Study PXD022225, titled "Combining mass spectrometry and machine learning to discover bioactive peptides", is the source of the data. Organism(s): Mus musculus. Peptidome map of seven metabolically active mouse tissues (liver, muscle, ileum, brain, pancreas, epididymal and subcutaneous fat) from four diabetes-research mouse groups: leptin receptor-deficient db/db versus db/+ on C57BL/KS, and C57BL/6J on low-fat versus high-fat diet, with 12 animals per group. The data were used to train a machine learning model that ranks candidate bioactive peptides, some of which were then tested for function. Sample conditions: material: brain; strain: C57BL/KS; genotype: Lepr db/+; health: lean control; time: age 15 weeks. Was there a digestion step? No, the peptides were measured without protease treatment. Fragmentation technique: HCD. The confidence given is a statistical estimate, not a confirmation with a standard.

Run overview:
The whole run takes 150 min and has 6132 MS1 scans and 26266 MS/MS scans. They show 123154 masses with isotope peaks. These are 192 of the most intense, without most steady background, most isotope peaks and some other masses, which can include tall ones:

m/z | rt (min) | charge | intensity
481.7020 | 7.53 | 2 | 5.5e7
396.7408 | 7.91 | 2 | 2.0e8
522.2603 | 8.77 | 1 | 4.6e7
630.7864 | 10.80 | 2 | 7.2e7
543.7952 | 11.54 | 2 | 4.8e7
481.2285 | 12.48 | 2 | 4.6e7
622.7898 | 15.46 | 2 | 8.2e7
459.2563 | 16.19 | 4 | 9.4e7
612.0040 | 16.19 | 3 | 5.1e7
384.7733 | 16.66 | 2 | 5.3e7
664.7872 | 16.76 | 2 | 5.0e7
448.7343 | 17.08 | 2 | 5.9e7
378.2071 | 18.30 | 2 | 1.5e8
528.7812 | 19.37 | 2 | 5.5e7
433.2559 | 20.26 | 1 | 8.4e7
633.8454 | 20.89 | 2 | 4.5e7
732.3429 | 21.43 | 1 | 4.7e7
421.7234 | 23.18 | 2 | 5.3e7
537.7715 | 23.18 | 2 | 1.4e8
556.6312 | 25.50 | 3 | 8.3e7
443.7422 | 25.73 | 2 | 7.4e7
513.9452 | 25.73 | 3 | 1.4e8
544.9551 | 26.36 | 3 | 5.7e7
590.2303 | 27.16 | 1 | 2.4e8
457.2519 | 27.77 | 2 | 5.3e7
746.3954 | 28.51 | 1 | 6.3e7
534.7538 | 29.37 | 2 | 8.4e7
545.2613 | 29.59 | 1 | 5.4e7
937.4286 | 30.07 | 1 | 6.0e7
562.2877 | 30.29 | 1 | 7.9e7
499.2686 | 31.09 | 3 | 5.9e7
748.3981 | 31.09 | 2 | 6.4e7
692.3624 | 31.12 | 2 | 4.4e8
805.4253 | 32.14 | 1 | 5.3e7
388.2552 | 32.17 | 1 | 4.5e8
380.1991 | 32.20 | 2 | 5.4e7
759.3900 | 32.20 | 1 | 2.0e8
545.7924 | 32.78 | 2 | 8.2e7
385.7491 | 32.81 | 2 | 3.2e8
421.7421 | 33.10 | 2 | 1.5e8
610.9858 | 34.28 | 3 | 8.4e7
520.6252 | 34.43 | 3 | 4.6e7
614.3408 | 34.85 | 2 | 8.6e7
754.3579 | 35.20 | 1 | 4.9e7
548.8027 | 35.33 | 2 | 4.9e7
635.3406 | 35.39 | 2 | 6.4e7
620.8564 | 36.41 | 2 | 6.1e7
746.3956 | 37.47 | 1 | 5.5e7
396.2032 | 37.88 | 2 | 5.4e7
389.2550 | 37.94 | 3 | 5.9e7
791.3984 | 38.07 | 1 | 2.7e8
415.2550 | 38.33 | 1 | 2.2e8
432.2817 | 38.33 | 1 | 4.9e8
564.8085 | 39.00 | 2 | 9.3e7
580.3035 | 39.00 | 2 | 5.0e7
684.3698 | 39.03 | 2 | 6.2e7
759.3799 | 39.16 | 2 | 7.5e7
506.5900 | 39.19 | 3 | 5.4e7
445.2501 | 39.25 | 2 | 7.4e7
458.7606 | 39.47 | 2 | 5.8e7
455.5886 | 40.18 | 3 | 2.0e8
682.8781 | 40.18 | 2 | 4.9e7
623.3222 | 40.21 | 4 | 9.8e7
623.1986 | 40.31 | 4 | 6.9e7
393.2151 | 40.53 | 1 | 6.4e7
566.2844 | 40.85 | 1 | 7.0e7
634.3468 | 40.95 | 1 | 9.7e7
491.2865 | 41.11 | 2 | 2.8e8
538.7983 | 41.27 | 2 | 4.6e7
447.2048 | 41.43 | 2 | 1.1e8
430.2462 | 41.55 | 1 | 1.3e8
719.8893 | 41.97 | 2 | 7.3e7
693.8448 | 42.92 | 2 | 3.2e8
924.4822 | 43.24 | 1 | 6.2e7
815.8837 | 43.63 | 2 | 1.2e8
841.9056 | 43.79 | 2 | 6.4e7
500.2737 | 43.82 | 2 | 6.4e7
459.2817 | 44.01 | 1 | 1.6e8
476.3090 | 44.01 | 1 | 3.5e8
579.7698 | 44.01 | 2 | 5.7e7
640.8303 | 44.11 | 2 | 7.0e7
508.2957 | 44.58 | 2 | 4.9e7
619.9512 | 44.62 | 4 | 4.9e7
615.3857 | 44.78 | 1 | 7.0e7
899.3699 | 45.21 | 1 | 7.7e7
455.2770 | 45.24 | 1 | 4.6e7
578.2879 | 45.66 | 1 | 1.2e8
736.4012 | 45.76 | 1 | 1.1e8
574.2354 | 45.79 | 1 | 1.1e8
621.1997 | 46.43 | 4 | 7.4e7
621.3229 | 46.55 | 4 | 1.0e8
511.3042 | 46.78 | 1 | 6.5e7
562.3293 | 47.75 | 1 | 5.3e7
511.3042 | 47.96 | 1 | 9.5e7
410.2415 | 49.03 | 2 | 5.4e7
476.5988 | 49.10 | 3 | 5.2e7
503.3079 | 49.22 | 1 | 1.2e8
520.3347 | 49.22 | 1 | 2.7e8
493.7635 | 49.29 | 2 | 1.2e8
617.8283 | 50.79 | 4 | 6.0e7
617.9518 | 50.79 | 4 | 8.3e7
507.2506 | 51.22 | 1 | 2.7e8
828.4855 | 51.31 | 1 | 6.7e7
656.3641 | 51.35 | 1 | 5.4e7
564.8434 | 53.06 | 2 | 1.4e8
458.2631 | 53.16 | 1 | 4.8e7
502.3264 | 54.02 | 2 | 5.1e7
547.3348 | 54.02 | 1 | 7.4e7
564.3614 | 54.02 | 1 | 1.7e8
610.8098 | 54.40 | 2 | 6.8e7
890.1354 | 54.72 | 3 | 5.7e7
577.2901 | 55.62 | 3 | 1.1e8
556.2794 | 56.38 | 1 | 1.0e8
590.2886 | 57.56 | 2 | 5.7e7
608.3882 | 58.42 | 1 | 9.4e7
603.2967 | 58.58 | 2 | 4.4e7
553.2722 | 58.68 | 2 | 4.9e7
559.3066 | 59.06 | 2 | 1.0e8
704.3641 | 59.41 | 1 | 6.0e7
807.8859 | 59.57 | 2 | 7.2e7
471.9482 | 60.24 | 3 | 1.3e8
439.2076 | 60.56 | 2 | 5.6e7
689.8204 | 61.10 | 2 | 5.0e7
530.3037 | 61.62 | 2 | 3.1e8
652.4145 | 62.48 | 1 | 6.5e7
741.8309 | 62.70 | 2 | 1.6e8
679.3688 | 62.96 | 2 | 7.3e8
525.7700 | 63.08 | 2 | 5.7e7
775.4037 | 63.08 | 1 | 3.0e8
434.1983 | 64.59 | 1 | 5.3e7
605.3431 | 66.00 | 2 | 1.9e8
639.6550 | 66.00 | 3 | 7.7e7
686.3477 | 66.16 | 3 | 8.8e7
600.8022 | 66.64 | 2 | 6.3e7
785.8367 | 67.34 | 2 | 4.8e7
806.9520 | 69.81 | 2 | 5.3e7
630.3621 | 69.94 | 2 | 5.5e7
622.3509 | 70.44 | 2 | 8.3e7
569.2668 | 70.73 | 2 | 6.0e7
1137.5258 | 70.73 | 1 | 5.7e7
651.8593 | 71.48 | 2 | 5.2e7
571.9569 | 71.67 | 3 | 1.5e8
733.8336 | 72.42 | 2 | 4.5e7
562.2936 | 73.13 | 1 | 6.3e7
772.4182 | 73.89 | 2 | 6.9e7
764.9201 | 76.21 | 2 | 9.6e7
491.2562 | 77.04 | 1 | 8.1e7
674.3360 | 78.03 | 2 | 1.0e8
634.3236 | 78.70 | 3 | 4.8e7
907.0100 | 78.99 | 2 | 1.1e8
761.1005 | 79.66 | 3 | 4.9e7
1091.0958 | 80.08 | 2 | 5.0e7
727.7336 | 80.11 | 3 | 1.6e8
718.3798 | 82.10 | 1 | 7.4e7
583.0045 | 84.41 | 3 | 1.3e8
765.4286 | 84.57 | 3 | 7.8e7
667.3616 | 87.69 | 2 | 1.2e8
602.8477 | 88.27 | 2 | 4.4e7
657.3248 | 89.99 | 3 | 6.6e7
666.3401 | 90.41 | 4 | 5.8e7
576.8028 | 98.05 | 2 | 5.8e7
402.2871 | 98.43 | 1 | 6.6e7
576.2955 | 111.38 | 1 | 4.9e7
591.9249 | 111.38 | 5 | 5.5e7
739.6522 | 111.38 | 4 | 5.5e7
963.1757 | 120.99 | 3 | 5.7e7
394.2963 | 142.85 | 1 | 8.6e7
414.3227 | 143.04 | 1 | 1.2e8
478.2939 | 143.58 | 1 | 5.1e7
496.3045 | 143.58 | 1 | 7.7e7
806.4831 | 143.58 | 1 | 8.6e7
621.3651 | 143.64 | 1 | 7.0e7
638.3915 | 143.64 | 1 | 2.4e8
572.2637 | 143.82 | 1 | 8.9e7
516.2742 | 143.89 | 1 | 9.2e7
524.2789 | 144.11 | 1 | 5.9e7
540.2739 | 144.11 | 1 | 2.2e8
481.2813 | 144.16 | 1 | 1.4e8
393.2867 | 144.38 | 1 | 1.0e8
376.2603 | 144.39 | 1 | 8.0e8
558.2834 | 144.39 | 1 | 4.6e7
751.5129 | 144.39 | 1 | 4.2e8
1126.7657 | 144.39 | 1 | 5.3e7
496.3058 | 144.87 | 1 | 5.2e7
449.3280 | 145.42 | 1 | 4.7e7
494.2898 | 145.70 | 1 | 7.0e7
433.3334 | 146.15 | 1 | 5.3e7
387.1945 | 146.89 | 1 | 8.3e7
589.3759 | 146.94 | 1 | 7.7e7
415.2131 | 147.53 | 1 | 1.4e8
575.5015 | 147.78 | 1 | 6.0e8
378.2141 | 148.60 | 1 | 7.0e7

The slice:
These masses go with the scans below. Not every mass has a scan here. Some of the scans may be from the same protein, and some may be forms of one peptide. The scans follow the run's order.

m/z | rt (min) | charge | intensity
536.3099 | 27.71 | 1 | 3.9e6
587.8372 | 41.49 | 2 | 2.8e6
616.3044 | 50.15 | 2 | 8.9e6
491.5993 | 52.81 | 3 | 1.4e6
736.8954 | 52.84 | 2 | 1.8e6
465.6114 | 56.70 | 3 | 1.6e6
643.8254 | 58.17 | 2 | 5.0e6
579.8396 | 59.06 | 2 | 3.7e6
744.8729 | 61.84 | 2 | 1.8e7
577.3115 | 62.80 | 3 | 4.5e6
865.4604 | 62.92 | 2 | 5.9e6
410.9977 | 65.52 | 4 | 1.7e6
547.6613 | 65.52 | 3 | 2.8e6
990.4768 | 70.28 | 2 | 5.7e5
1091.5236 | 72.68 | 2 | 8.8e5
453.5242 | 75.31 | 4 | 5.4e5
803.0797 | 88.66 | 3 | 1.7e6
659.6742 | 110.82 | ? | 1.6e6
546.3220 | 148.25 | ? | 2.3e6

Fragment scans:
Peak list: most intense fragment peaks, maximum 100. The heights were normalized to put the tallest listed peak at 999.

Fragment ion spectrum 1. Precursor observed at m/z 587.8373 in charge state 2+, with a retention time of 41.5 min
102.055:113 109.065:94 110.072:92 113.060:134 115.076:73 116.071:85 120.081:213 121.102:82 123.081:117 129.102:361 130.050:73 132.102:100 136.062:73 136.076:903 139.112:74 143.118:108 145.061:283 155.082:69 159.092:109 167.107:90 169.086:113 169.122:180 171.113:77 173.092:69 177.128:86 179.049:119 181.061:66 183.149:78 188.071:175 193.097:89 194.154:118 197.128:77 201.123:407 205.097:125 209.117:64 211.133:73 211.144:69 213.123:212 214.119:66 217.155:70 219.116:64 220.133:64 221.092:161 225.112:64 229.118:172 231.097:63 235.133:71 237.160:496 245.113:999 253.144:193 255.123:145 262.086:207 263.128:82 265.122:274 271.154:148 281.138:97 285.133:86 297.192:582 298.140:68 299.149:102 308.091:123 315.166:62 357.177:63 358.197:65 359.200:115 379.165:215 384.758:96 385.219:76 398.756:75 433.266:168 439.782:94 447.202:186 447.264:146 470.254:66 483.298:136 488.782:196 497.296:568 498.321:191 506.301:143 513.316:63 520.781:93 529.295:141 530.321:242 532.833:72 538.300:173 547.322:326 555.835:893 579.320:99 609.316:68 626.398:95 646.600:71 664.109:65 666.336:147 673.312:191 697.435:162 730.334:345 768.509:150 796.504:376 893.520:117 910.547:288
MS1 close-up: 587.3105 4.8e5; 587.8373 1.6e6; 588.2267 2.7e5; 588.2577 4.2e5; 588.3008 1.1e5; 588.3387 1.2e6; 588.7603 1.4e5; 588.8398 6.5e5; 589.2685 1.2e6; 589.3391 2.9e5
Candidate: DLRKLAVNM[Oxidation]V
Posterior probability: 0.99
Fragment ions: 201.123 [a2] | 229.118 [b2] | 265.122 [y2] | 315.166 [y3-CH4SO] | 379.165 [y3] | 385.219 [b3] | 398.756 [b7++] | 447.264 [b8-NH3++] | 498.321 [y9-CH4SO++] | 513.316 [b4] | 520.781 [b9-NH3++] | 529.295 [b9++] | 530.321 [y9++] | 555.835 [p-CH4SO++] | 579.320 [p-NH3++] | 626.398 [b5] | 697.435 [b6] | 768.509 [a7] | 796.504 [b7] | 893.520 [b8-NH3] | 910.547 [b8]

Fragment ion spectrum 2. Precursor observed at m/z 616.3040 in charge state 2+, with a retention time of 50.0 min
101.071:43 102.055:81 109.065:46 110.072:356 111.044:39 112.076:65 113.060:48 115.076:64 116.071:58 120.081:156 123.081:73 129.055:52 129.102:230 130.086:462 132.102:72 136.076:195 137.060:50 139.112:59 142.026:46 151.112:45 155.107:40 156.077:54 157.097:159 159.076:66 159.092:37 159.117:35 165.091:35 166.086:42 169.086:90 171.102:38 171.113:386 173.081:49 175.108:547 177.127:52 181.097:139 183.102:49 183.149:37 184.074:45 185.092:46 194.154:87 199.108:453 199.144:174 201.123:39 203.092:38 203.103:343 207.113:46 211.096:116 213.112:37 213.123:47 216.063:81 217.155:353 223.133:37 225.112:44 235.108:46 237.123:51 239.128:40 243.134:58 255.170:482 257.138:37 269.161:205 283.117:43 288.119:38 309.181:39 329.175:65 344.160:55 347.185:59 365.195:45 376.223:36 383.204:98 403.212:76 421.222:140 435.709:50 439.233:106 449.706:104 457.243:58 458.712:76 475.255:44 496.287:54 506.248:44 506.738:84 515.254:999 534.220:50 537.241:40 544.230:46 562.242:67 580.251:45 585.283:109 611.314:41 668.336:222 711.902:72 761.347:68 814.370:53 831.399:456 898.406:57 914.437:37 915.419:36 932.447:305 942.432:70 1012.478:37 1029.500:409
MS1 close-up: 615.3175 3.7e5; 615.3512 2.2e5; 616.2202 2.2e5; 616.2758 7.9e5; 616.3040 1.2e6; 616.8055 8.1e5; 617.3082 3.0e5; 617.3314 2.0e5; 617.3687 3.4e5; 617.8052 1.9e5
Candidate: TTPTYGDLNHL
Posterior probability: 0.99
Fragment ions: 110.072 [imm(H)] | 132.102 [y1] | 136.076 [imm(Y)] | 171.113 [int(TP-CO)] | 175.108 [a2] | 181.097 [int(TP-H2O)] | 185.092 [b2-H2O] | 199.108 [int(TP)] | 203.103 [b2] | 269.161 [y2] | 365.195 [y3-H2O] | 383.204 [y3] | 496.287 [y4] | 506.248 [y9-H2O++] | 506.738 [y9-NH3++] | 515.254 [y9++] | 534.220 [int(PTYGD)] | 611.314 [y5] | 668.336 [y6] | 814.370 [y7-NH3] | 831.399 [y7] | 914.437 [y8-H2O] | 915.419 [y8-NH3] | 932.447 [y8] | 1012.478 [y9-NH3] | 1029.500 [y9]

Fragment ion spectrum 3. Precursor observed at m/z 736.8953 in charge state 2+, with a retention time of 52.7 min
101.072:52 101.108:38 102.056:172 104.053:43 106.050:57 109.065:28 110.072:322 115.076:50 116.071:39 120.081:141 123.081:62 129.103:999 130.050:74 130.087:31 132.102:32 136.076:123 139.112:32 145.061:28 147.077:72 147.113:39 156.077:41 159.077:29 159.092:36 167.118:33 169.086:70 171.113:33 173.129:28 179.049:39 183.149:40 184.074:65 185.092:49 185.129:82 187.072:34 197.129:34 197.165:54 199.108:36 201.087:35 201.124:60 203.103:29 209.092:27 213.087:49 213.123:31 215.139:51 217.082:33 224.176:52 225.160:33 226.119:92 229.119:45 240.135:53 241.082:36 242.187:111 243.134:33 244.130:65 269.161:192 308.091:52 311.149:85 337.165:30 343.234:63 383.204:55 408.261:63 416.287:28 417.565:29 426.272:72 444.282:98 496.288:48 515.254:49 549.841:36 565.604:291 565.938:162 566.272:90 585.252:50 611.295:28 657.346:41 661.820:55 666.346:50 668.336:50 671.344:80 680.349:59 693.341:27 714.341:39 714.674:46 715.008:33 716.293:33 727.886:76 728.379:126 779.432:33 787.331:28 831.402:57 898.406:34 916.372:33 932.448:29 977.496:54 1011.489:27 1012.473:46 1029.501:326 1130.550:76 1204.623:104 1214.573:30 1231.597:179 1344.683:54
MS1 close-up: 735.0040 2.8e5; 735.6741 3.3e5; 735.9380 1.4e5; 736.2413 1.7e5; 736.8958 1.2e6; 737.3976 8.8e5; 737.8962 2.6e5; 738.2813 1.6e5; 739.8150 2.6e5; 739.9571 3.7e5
Relative to scan 2, the neutral mass is about 241.18 Da heavier. Recurring here: that scan's y2, y3, y4, y6, y7, y8, y9 and y9++. Moved by the same mass: scan 2's b2 to 444.282 (b4 here).
Candidate: KLTTPTYGDLNHL
Posterior probability: 0.99
Fragment ions: 101.108 [a1] | 110.072 [imm(H)] | 132.102 [y1] | 136.076 [imm(Y)] | 224.176 [b2-H2O] | 225.160 [b2-NH3] | 242.187 [b2] | 269.161 [y2] | 343.234 [b3] | 383.204 [y3] | 416.287 [a4] | 426.272 [b4-H2O] | 444.282 [b4] | 496.288 [y4] | 515.254 [y9++] | 668.336 [y6] | 671.344 [b12++] | 727.886 [p-H2O++] | 728.379 [p-NH3++] | 831.402 [y7] | 932.448 [y8] | 977.496 [b9] | 1011.489 [y9-H2O] | 1012.473 [y9-NH3] | 1029.501 [y9] | 1130.550 [y10] | 1204.623 [b11] | 1214.573 [y11-NH3] | 1231.597 [y11] | 1344.683 [y12]

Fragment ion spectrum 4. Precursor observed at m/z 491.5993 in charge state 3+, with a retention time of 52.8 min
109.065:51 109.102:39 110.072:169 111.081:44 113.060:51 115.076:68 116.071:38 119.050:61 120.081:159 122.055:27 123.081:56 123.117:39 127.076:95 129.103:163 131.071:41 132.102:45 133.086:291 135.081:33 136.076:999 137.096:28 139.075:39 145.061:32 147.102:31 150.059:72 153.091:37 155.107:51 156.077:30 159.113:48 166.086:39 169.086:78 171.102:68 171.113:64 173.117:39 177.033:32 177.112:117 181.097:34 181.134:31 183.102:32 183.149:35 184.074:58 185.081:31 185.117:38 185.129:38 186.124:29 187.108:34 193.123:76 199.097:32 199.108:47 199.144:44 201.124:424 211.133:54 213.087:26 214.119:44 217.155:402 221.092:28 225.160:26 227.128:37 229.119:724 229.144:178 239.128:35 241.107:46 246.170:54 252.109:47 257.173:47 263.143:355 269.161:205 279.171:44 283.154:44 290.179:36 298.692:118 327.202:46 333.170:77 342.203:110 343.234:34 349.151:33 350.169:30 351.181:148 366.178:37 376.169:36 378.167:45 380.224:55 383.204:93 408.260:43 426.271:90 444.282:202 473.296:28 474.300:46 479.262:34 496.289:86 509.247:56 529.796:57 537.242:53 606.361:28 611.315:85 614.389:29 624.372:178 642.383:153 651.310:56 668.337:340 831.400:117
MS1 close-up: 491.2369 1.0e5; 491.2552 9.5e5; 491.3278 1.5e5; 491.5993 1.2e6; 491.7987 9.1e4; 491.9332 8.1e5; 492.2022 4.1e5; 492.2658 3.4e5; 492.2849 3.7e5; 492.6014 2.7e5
Same neutral mass as scan 3, at another charge and at about the same time. The peaks in common include scan 3's b3, b4, y1, y2, y3, y4, y6 and y7.
Candidate: KLTTPTYGDLNHL
Posterior probability: 0.99
Fragment ions: 110.072 [imm(H)] | 132.102 [y1] | 136.076 [imm(Y)] | 225.160 [b2-NH3] | 269.161 [y2] | 343.234 [b3] | 366.178 [y3-NH3] | 383.204 [y3] | 426.271 [b4-H2O] | 444.282 [b4] | 479.262 [y4-NH3] | 496.289 [y4] | 611.315 [y5] | 614.389 [a6] | 624.372 [b6-H2O] | 642.383 [b6] | 651.310 [y6-NH3] | 668.337 [y6] | 831.400 [y7]

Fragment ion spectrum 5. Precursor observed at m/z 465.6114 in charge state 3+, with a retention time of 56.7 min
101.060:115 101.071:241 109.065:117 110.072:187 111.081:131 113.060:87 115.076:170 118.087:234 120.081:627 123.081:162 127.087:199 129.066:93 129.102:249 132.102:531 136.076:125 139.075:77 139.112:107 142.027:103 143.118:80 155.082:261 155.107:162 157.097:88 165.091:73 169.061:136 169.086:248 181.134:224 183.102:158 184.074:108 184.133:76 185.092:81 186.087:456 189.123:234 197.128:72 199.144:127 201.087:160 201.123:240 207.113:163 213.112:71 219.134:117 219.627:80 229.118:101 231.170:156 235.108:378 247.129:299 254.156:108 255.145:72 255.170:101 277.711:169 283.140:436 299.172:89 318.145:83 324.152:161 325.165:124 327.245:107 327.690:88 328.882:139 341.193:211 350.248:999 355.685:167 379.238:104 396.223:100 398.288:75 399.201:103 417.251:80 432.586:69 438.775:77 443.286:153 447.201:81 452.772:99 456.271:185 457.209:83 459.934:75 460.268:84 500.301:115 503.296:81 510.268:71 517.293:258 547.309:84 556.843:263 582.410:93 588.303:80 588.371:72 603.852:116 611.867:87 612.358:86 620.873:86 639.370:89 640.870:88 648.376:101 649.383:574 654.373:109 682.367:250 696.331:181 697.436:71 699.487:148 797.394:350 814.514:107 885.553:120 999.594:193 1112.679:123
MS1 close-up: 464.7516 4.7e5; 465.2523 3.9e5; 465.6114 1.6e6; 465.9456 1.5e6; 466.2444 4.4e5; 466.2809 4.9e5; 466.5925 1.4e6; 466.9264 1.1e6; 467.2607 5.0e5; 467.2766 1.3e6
Candidate: PGQLNADLRKLAV
Posterior probability: 0.99
Fragment ions: 101.071 [imm(Q)] | 118.087 [y1] | 127.087 [a2] | 155.082 [b2] | 189.123 [y2] | 255.145 [a3] | 283.140 [b3] | 299.172 [int(GQL)] | 350.248 [y6++] | 396.223 [b4] | 398.288 [int(LRK)] | 459.934 [p-NH3+++] | 460.268 [p-NH3+++ M+1] | 500.301 [y9++] | 510.268 [b5] | 547.309 [b10++] | 556.843 [y10++] | 603.852 [b11++] | 611.867 [y11-H2O++] | 612.358 [y11-NH3++] | 620.873 [y11++] | 639.370 [b12++] | 640.870 [y12-NH3++] | 649.383 [y12++] | 696.331 [b7] | 699.487 [y6] | 814.514 [y7] | 885.553 [y8] | 999.594 [y9] | 1112.679 [y10]

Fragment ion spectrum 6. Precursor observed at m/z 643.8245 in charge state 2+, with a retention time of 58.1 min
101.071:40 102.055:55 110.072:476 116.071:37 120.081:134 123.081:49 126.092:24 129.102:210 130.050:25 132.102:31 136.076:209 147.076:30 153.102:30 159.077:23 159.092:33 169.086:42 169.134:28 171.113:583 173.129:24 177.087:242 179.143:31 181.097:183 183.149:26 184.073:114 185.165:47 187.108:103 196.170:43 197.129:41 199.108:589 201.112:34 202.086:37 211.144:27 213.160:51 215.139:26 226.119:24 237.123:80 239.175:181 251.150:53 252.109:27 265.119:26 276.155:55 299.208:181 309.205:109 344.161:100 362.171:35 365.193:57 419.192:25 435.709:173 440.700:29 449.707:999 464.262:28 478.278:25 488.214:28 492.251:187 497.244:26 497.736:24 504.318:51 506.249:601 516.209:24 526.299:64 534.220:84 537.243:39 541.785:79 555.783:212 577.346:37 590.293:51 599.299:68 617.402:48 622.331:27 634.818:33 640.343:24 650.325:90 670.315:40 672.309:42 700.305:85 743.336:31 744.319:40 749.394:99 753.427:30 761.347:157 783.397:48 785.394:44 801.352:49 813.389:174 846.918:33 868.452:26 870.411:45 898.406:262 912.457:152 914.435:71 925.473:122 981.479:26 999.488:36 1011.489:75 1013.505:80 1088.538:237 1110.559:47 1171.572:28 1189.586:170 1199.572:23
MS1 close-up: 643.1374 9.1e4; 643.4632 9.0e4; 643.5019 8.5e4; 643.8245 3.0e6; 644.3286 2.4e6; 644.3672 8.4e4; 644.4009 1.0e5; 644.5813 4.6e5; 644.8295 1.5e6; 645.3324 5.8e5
Candidate: PTYGDLNHLVSA
Posterior probability: 0.99
Fragment ions: 110.072 [imm(H)] | 136.076 [imm(Y)] | 159.077 [y2-H2O] | 171.113 [a2] | 177.087 [y2] | 181.097 [b2-H2O] | 185.165 [int(LV-CO)] | 187.108 [int(VS)] | 199.108 [b2] | 213.160 [int(LV)] | 237.123 [int(TY-CO)] | 251.150 [int(HL)] | 252.109 [int(NH)] | 265.119 [int(TY)] | 276.155 [y3] | 344.161 [b3-H2O] | 362.171 [b3] | 365.193 [int(LNH)] | 419.192 [b4] | 440.700 [b8-H2O++] | 449.707 [b8++] | 464.262 [int(NHLV)] | 478.278 [int(LNHL)] | 497.244 [b9-H2O++] | 497.736 [b9-NH3++] | 506.249 [b9++] | 516.209 [b5-H2O] | 526.299 [y5] | 534.220 [b5] | 555.783 [b10++] | 590.293 [b11-H2O++] | 599.299 [b11++] | 622.331 [y6-H2O] | 634.818 [p-H2O++] | 640.343 [y6] | 743.336 [b7-H2O] | 744.319 [b7-NH3] | 753.427 [y7] | 761.347 [b7] | 868.452 [y8] | 870.411 [a8] | 898.406 [b8] | 925.473 [y9] | 1011.489 [b9] | 1088.538 [y10] | 1110.559 [b10] | 1171.572 [y11-H2O] | 1189.586 [y11]

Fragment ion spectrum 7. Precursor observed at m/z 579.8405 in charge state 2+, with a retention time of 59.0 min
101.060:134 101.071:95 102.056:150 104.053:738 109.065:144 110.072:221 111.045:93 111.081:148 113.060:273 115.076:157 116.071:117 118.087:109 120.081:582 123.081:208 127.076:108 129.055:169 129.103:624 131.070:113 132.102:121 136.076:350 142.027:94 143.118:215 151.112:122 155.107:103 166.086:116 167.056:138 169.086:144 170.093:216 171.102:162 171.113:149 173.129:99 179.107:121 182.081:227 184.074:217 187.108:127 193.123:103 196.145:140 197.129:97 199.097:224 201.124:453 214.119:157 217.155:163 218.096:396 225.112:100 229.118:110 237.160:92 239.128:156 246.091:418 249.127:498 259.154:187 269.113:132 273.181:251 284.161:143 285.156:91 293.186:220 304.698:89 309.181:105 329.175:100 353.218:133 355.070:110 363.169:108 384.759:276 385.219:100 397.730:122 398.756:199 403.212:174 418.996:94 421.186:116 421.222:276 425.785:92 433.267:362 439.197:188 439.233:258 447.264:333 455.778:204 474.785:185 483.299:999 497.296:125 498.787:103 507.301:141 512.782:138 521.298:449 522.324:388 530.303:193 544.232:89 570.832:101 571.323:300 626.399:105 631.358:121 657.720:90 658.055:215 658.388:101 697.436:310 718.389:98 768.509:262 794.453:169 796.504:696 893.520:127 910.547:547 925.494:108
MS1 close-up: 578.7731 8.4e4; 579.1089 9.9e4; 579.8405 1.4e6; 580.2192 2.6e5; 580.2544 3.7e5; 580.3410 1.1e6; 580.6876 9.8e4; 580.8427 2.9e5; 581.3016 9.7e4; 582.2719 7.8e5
Compared with scan 1, the neutral mass is about 15.99 Da lighter. The peaks in common include scan 1's b2, b3, b5, b6, b7, b7++ and b8. Shifted by that mass, divided by the ion's charge: scan 1's b9++ to 521.298, y2 to 249.127, y3 to 363.169, y9++ to 522.324.
Candidate: DLRKLAVNMV
Posterior probability: 0.99
Fragment ions: 104.053 [imm(M)] | 118.087 [y1] | 201.124 [a2] | 229.118 [b2] | 249.127 [y2] | 285.156 [int(AVN)] | 304.698 [b5-H2O++] | 363.169 [y3] | 385.219 [b3] | 398.756 [b7++] | 447.264 [b8-NH3++] | 455.778 [b8++] | 512.782 [b9-NH3++] | 521.298 [b9++] | 522.324 [y9++] | 570.832 [p-H2O++] | 571.323 [p-NH3++] | 626.399 [b5] | 697.436 [b6] | 768.509 [a7] | 796.504 [b7] | 893.520 [b8-NH3] | 910.547 [b8]

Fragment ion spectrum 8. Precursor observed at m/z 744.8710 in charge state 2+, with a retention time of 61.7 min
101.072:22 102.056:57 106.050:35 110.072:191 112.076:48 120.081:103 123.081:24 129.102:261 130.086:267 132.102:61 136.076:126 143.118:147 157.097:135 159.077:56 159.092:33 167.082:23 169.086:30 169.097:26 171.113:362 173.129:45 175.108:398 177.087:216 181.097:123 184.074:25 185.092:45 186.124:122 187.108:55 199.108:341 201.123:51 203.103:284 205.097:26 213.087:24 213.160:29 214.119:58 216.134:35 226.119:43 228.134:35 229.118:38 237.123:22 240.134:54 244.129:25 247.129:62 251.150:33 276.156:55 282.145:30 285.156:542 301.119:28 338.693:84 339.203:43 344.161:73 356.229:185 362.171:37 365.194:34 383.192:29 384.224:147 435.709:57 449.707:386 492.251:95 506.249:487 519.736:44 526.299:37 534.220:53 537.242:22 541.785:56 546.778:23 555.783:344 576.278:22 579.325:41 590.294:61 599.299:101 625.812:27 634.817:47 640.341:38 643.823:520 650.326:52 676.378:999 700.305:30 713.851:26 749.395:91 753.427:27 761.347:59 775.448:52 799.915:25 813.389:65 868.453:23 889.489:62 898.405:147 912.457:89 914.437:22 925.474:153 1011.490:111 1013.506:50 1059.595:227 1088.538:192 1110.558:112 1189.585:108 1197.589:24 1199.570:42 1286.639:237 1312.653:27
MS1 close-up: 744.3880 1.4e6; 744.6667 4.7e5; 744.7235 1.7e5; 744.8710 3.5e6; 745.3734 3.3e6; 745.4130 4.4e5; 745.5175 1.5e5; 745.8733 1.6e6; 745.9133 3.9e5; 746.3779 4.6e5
Against scan 6, the neutral mass is about 202.09 Da heavier. Shared peaks include scan 6's y3, y5, y6, y7, y8, y9, y10 and y11. Moved by the same mass: that scan's b10 to 1312.653 (b12 here).
Candidate: TTPTYGDLNHLVSA
Posterior probability: 0.99
Fragment ions: 110.072 [imm(H)] | 136.076 [imm(Y)] | 159.077 [y2-H2O] | 175.108 [a2] | 177.087 [y2] | 185.092 [b2-H2O] | 203.103 [b2] | 276.156 [y3] | 282.145 [b3-H2O] | 344.161 [int(PTY-H2O)] | 362.171 [int(PTY)] | 365.194 [int(LNH)] | 383.192 [b4-H2O] | 526.299 [y5] | 534.220 [int(PTYGD)] | 634.817 [y12-H2O++] | 640.341 [y6] | 643.823 [y12++] | 753.427 [y7] | 868.453 [y8] | 925.474 [y9] | 1088.538 [y10] | 1189.585 [y11] | 1286.639 [y12] | 1312.653 [b12]

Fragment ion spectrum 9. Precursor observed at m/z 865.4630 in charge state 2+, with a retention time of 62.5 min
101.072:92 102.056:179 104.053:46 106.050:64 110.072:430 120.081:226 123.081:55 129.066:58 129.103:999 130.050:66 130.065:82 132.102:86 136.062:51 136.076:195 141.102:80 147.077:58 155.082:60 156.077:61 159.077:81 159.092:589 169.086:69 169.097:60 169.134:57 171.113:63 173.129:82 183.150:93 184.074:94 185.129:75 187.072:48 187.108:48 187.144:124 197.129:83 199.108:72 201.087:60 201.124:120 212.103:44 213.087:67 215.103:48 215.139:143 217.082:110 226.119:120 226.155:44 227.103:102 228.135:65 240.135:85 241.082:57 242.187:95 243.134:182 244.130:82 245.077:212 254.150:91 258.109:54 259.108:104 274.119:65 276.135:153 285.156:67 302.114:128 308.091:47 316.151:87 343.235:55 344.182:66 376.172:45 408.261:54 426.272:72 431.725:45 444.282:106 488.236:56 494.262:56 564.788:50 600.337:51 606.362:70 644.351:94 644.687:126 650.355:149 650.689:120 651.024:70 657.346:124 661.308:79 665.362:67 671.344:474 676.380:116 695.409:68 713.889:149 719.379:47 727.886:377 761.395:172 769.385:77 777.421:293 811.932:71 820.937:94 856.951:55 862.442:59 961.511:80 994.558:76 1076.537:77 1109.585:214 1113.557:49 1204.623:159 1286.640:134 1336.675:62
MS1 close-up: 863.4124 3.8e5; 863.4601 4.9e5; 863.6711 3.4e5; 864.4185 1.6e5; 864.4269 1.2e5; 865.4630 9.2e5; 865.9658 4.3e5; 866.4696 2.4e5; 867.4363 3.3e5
Compared with scan 3, the neutral mass is about 257.14 Da heavier. Recurring here: scan 3's b2, b3, b4, b11 and b12++. Moved by the same mass: scan 3's y9 to 1286.640 (y12 here).
Candidate: KLTTPTYGDLNHLVSA
Posterior probability: 0.99
Fragment ions: 110.072 [imm(H)] | 136.076 [imm(Y)] | 159.077 [y2-H2O] | 242.187 [b2] | 343.235 [b3] | 426.272 [b4-H2O] | 444.282 [b4] | 671.344 [b12++] | 719.379 [b13-NH3++] | 727.886 [b13++] | 777.421 [b14++] | 811.932 [b15-H2O++] | 820.937 [b15++] | 856.951 [p-NH3++] | 1204.623 [b11] | 1286.640 [y12]

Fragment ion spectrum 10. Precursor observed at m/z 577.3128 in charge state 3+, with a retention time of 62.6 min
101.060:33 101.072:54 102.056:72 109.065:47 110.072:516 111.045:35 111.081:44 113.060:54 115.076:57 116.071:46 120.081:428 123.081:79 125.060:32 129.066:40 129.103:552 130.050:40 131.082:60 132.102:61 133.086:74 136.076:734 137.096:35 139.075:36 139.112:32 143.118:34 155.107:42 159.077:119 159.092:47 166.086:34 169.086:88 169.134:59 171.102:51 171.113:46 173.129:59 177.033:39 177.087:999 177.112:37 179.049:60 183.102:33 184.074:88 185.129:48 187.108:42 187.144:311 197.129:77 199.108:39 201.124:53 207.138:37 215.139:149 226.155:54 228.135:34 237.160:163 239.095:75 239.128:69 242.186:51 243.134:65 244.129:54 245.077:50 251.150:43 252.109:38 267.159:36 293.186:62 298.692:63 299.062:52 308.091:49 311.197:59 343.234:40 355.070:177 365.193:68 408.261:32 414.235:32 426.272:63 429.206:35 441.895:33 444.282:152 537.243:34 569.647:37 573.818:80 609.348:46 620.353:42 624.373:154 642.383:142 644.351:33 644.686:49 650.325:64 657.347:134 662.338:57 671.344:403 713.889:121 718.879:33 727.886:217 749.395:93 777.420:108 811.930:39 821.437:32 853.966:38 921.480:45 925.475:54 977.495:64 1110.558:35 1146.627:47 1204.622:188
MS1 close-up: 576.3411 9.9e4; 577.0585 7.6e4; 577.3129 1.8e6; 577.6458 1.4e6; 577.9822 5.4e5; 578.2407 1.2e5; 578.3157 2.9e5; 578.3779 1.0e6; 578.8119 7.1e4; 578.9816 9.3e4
The same neutral mass as scan 9, in a different charge state and at about the same time. Recurring here: scan 9's b2, b3, b4, b11, b12++, b13++ and b14++.
Candidate: KLTTPTYGDLNHLVSA
Posterior probability: 0.99
Fragment ions: 110.072 [imm(H)] | 136.076 [imm(Y)] | 159.077 [y2-H2O] | 171.113 [int(TP-CO)] | 177.087 [y2] | 187.108 [int(VS)] | 187.144 [int(LT-CO)] | 197.129 [int(LT-H2O)] | 199.108 [int(TP)] | 215.139 [int(LT)] | 228.135 [int(LN)] | 242.186 [b2] | 251.150 [int(HL)] | 252.109 [int(NH)] | 343.234 [b3] | 365.193 [int(LNH)] | 426.272 [b4-H2O] | 444.282 [b4] | 624.373 [b6-H2O] | 642.383 [b6] | 662.338 [b12-H2O++] | 671.344 [b12++] | 718.879 [b13-H2O++] | 727.886 [b13++] | 777.420 [b14++] | 811.930 [b15-H2O++] | 925.475 [y9] | 977.495 [b9] | 1204.622 [b11]

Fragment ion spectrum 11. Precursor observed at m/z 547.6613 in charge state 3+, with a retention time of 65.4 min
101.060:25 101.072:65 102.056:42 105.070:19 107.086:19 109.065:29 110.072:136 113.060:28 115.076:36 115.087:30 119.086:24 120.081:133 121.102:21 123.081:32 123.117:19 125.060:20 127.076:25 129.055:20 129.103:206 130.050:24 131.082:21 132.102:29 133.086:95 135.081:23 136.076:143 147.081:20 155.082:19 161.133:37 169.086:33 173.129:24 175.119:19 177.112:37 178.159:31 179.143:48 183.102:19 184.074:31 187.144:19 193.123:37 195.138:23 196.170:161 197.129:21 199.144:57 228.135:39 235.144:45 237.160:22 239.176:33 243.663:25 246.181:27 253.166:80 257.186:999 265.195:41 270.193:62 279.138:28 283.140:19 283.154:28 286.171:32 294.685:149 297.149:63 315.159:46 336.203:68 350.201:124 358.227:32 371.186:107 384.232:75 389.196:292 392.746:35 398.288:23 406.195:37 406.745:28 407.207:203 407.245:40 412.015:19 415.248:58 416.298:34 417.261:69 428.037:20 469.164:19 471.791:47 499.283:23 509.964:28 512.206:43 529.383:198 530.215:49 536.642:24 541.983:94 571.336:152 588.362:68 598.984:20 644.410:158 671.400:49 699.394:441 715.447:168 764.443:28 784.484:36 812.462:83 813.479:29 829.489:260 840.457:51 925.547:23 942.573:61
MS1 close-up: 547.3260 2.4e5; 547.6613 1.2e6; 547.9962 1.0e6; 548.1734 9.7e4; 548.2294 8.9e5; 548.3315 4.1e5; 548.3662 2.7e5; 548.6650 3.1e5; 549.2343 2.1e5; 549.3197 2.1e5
Candidate: LRFPGQLNADLRKL
Posterior probability: 0.99
Fragment ions: 101.072 [imm(Q)] | 120.081 [imm(F)] | 132.102 [y1] | 253.166 [b2-NH3] | 265.195 [y4++] | 270.193 [b2] | 283.140 [int(PGQ)] | 286.171 [b5++] | 350.201 [b6++] | 358.227 [y6++] | 398.288 [y3-H2O] | 406.745 [b7++] | 415.248 [y7++] | 416.298 [y3] | 417.261 [b3] | 471.791 [y8++] | 499.283 [b9++] | 509.964 [y13+++] | 529.383 [y4] | 541.983 [p-NH3+++] | 571.336 [b5] | 644.410 [y5] | 671.400 [a6] | 699.394 [b6] | 715.447 [y6] | 764.443 [y13++] | 829.489 [y7] | 925.547 [y8-NH3] | 942.573 [y8]

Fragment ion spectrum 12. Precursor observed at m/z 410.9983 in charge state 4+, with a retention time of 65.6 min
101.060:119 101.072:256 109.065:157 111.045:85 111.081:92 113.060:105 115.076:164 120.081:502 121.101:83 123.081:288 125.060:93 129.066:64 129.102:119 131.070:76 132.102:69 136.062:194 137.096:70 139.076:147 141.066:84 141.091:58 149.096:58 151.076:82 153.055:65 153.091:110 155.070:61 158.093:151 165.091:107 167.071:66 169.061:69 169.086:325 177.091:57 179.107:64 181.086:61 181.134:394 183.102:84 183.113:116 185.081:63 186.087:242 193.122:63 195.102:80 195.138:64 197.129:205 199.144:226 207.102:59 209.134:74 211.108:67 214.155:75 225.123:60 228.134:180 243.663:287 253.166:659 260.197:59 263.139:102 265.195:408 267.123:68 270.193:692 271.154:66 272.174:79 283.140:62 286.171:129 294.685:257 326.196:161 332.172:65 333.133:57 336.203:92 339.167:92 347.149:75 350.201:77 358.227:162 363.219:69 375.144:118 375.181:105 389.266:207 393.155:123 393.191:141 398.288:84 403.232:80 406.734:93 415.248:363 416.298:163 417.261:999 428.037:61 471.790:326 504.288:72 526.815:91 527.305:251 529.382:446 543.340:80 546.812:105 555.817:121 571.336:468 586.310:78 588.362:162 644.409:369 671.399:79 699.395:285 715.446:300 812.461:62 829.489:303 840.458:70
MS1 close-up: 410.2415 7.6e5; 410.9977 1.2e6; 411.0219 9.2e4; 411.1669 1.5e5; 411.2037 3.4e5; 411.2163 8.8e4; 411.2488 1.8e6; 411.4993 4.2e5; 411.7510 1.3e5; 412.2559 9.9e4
The same neutral mass as scan 11, in a different charge state and at about the same time. Shared peaks include that scan's y4, y4++, y5, y6, y6++, y7, y7++ and y8++.
Candidate: LRFPGQLNADLRKL
Posterior probability: 0.99
Fragment ions: 101.072 [imm(Q)] | 120.081 [imm(F)] | 132.102 [y1] | 158.093 [int(GQ-CO)] | 186.087 [int(GQ)] | 209.134 [b3++] | 228.134 [int(LN)] | 253.166 [b2-NH3] | 260.197 [y2] | 265.195 [y4++] | 270.193 [b2] | 283.140 [int(PGQ)] | 286.171 [b5++] | 350.201 [b6++] | 358.227 [y6++] | 389.266 [a3] | 398.288 [y3-H2O] | 415.248 [y7++] | 416.298 [y3] | 417.261 [b3] | 471.790 [y8++] | 526.815 [y9-H2O++] | 527.305 [y9-NH3++] | 529.382 [y4] | 543.340 [a5] | 555.817 [y10-NH3++] | 571.336 [b5] | 644.409 [y5] | 671.399 [a6] | 699.395 [b6] | 715.446 [y6] | 812.461 [y7-NH3] | 829.489 [y7]

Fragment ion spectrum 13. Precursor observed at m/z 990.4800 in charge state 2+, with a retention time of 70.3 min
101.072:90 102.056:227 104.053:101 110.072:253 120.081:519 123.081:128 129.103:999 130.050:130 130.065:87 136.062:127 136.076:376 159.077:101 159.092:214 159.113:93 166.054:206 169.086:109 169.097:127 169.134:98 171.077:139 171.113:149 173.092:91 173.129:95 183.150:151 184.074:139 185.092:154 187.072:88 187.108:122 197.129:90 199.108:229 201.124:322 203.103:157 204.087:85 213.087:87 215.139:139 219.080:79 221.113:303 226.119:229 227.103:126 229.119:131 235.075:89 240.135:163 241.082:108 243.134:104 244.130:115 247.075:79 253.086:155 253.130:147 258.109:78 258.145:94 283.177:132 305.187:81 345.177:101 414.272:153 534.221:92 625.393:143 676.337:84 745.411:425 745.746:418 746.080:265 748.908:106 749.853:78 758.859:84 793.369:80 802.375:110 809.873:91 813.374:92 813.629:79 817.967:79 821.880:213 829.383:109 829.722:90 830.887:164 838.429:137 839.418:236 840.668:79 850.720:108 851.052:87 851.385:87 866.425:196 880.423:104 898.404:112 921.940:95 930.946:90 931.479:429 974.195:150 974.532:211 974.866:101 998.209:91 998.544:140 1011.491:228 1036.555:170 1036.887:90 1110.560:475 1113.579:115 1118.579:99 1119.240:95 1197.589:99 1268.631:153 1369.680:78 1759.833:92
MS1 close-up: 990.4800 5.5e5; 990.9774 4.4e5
Relative to scan 6, this peptide measures about 693.31 Da heavier. The peaks in common include scan 6's b2, b5, b8, b9 and b10.
Candidate: PTYGDLNHLVSATM[Oxidation]SGVTT
Posterior probability: 0.99
Fragment ions: 102.056 [y1-H2O] | 104.053 [imm(M)] | 110.072 [imm(H)] | 136.076 [imm(Y)] | 171.113 [a2] | 199.108 [b2] | 203.103 [y2-H2O] | 221.113 [y2] | 226.119 [int(SGV-H2O)] | 240.135 [int(VSA-H2O)] | 244.130 [int(SGV)] | 258.145 [int(VSA)] | 345.177 [int(SGVT)] | 534.221 [b5] | 676.337 [b13-H2O++] | 749.853 [b14-H2O++] | 758.859 [b14++] | 793.369 [b15-H2O++] | 802.375 [b15++] | 821.880 [b16-H2O++] | 830.887 [b16++] | 880.423 [b17++] | 898.404 [b8] | 921.940 [b18-H2O++] | 930.946 [b18++] | 1011.491 [b9] | 1110.560 [b10] | 1197.589 [b11] | 1268.631 [b12] | 1369.680 [b13] | 1759.833 [b17]

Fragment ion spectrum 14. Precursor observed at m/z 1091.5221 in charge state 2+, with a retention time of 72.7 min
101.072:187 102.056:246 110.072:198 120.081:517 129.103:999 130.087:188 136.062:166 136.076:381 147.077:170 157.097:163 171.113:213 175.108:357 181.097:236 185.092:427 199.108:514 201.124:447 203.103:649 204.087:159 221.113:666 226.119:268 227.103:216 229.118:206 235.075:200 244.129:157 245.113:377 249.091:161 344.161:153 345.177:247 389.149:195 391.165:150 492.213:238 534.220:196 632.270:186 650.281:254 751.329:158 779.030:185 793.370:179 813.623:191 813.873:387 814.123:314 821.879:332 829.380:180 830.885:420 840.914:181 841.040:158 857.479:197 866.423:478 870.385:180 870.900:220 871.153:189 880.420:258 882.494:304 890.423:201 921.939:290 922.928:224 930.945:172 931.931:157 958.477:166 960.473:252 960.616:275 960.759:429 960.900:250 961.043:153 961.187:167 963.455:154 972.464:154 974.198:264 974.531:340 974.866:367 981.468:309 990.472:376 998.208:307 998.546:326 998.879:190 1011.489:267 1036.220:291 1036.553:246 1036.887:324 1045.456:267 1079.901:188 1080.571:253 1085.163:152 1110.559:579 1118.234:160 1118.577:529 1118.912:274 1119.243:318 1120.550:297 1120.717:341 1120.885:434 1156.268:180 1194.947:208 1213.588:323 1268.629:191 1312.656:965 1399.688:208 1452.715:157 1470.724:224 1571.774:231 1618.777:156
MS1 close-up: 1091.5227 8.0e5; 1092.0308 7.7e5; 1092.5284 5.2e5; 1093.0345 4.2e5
Against scan 13, the neutral mass is about 202.08 Da heavier. Recurring here: scan 13's y2. Shifted by that mass: that scan's b9 to 1213.588 (b11 here), b10 to 1312.656 (b12 here), b11 to 1399.688 (b13 here), b12 to 1470.724 (b14 here), b13 to 1571.774 (b15 here).
Candidate: TTPTYGDLNHLVSATM[Oxidation]SGVTT
Posterior probability: 0.99
Fragment ions: 102.056 [y1-H2O] | 110.072 [imm(H)] | 136.076 [imm(Y)] | 175.108 [a2] | 185.092 [b2-H2O] | 203.103 [b2] | 221.113 [y2] | 226.119 [int(SGV-H2O)] | 244.129 [int(SGV)] | 345.177 [int(SGVT)] | 391.165 [int(M[Oxidation]SGV)] | 534.220 [int(PTYGD)] | 870.385 [y9] | 922.928 [b18-H2O++] | 931.931 [b18++] | 958.477 [y19-CH4SO++] | 972.464 [b19-H2O++] | 981.468 [b19++] | 990.472 [y19++] | 1213.588 [b11] | 1312.656 [b12] | 1399.688 [b13] | 1452.715 [b14-H2O] | 1470.724 [b14] | 1571.774 [b15] | 1618.777 [y16]

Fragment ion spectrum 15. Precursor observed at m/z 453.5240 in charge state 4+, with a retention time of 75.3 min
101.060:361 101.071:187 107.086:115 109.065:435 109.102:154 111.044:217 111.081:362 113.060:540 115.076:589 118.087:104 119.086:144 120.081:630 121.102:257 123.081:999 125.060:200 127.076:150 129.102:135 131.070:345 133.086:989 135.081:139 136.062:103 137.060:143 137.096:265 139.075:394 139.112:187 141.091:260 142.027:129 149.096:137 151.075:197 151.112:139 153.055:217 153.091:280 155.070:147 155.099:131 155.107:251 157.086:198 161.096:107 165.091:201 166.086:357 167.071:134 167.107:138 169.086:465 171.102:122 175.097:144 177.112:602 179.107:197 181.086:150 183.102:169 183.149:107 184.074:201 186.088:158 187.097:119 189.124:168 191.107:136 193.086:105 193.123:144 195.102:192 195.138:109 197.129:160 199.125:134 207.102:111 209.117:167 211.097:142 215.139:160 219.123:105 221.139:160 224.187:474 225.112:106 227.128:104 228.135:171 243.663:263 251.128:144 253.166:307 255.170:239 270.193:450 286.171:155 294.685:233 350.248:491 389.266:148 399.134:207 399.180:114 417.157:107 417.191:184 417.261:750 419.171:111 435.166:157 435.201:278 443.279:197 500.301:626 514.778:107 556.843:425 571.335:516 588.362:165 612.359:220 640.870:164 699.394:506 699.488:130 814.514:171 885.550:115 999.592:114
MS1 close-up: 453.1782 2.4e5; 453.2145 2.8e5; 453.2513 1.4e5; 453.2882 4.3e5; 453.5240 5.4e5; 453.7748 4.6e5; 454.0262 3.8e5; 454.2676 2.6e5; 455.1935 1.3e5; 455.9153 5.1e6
Compared with scan 12, the neutral mass is about 170.10 Da heavier. Recurring here: scan 12's b2, b3, b5, b5++ and b6. Shifted by that mass, divided by the ion's charge: that scan's y4 to 699.488 (y6 here), y4++ to 350.248 (y6++ here), y5 to 814.514 (y7 here), y6 to 885.550 (y8 here), y6++ to 443.279 (y8++ here).
Candidate: LRFPGQLNADLRKLAV
Posterior probability: 0.99
Fragment ions: 101.071 [imm(Q)] | 118.087 [y1] | 120.081 [imm(F)] | 189.124 [y2] | 253.166 [b2-NH3] | 270.193 [b2] | 286.171 [b5++] | 350.248 [y6++] | 389.266 [a3] | 417.261 [b3] | 443.279 [y8++] | 500.301 [y9++] | 556.843 [y10++] | 571.335 [b5] | 612.359 [y11-NH3++] | 640.870 [y12-NH3++] | 699.394 [b6] | 699.488 [y6] | 814.514 [y7] | 885.550 [y8] | 999.592 [y9]

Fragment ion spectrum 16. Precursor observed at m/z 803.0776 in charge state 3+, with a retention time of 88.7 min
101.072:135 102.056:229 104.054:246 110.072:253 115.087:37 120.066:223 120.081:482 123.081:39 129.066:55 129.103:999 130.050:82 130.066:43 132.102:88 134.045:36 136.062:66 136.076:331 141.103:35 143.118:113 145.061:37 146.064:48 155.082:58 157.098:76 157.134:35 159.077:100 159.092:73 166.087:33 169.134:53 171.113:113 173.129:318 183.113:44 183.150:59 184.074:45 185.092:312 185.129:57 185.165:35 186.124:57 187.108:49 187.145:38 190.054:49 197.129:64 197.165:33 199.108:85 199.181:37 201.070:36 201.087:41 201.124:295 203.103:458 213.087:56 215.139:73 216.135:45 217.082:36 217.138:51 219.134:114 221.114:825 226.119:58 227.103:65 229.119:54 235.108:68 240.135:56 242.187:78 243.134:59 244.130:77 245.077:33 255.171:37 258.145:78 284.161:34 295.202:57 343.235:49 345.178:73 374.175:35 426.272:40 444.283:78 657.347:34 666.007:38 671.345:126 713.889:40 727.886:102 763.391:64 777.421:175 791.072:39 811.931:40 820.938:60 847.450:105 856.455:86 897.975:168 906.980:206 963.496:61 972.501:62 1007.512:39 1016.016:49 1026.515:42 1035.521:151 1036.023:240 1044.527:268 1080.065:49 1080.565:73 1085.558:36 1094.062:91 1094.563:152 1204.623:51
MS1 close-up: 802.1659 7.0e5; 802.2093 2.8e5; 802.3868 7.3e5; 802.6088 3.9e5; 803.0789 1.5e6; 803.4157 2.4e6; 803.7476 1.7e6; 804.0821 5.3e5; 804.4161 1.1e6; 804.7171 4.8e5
Compared with scan 10, this peptide measures about 677.29 Da heavier. The peaks in common include that scan's b2, b3, b4, b11, b12++, b13++ and b14++.
Candidate: KLTTPTYGDLNHLVSATMSGVTT
Posterior probability: 0.99
Fragment ions: 102.056 [y1-H2O] | 104.054 [imm(M)] | 110.072 [imm(H)] | 120.066 [y1] | 129.103 [int(GV-CO)] | 136.076 [imm(Y)] | 145.061 [int(SG)] | 157.098 [int(GV)] | 159.077 [int(SA)] | 171.113 [int(TP-CO)] | 173.129 [int(VT-CO)] | 183.113 [int(VT-H2O)] | 187.108 [int(VS)] | 187.145 [int(LT-CO)] | 197.129 [int(LT-H2O)] | 199.108 [int(TP)] | 201.124 [int(VT)] | 203.103 [y2-H2O] | 215.139 [int(LT)] | 221.114 [y2] | 226.119 [int(SGV-H2O)] | 229.119 [int(DL)] | 240.135 [int(VSA-H2O)] | 242.187 [b2] | 244.130 [int(SGV)] | 258.145 [int(VSA)] | 343.235 [b3] | 345.178 [int(SGVT)] | 426.272 [b4-H2O] | 444.283 [b4] | 671.345 [b12++] | 727.886 [b13++] | 777.421 [b14++] | 811.931 [b15-H2O++] | 820.938 [b15++] | 847.450 [b16-H2O++] | 856.455 [b16++] | 897.975 [b17-H2O++] | 906.980 [b17++] | 963.496 [b18-H2O++] | 972.501 [b18++] | 1007.512 [b19-NH3++] | 1016.016 [b19++] | 1035.521 [b20-H2O++] | 1036.023 [b20-NH3++] | 1044.527 [b20++] | 1094.062 [b21++] | 1094.563 [b21++ M+1] | 1204.623 [b11]

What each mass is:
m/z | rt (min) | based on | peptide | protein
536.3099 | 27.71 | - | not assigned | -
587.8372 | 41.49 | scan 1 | DLRKLAVNM[Oxidation]V | Tubb2a (or a close relative)
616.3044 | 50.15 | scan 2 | TTPTYGDLNHL | Tubb2a (or a close relative)
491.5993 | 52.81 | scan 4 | KLTTPTYGDLNHL | Tubb2a (or a close relative)
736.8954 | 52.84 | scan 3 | KLTTPTYGDLNHL | Tubb2a (or a close relative)
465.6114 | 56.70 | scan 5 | PGQLNADLRKLAV | Tubb2a (or a close relative)
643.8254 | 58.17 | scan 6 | PTYGDLNHLVSA | Tubb2a (or a close relative)
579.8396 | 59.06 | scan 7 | DLRKLAVNMV | Tubb2a (or a close relative)
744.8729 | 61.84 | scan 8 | TTPTYGDLNHLVSA | Tubb2a (or a close relative)
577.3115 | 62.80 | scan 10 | KLTTPTYGDLNHLVSA | Tubb2a (or a close relative)
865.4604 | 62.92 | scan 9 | KLTTPTYGDLNHLVSA | Tubb2a (or a close relative)
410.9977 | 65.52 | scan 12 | LRFPGQLNADLRKL | Tubb2a (or a close relative)
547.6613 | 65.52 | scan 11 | LRFPGQLNADLRKL | Tubb2a (or a close relative)
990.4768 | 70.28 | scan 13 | PTYGDLNHLVSATM[Oxidation]SGVTT | Tubb2a (or a close relative)
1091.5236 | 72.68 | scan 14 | TTPTYGDLNHLVSATM[Oxidation]SGVTT | Tubb2a (or a close relative)
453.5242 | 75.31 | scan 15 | LRFPGQLNADLRKLAV | Tubb2a (or a close relative)
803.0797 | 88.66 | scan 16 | KLTTPTYGDLNHLVSATMSGVTT | Tubb2a (or a close relative)
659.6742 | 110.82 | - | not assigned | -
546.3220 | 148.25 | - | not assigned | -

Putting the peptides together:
- Scans 1, 2, 3, 4, 5, 6, 7, 8, 9, 10, 11, 12, 13, 14, 15 and 16: 12 peptides of Tubulin beta-2A chain (Tubb2a, Q7TMM9). These scans cover residues 216-238 and 240-258 of its 445 residues. Each could also come from a close relative.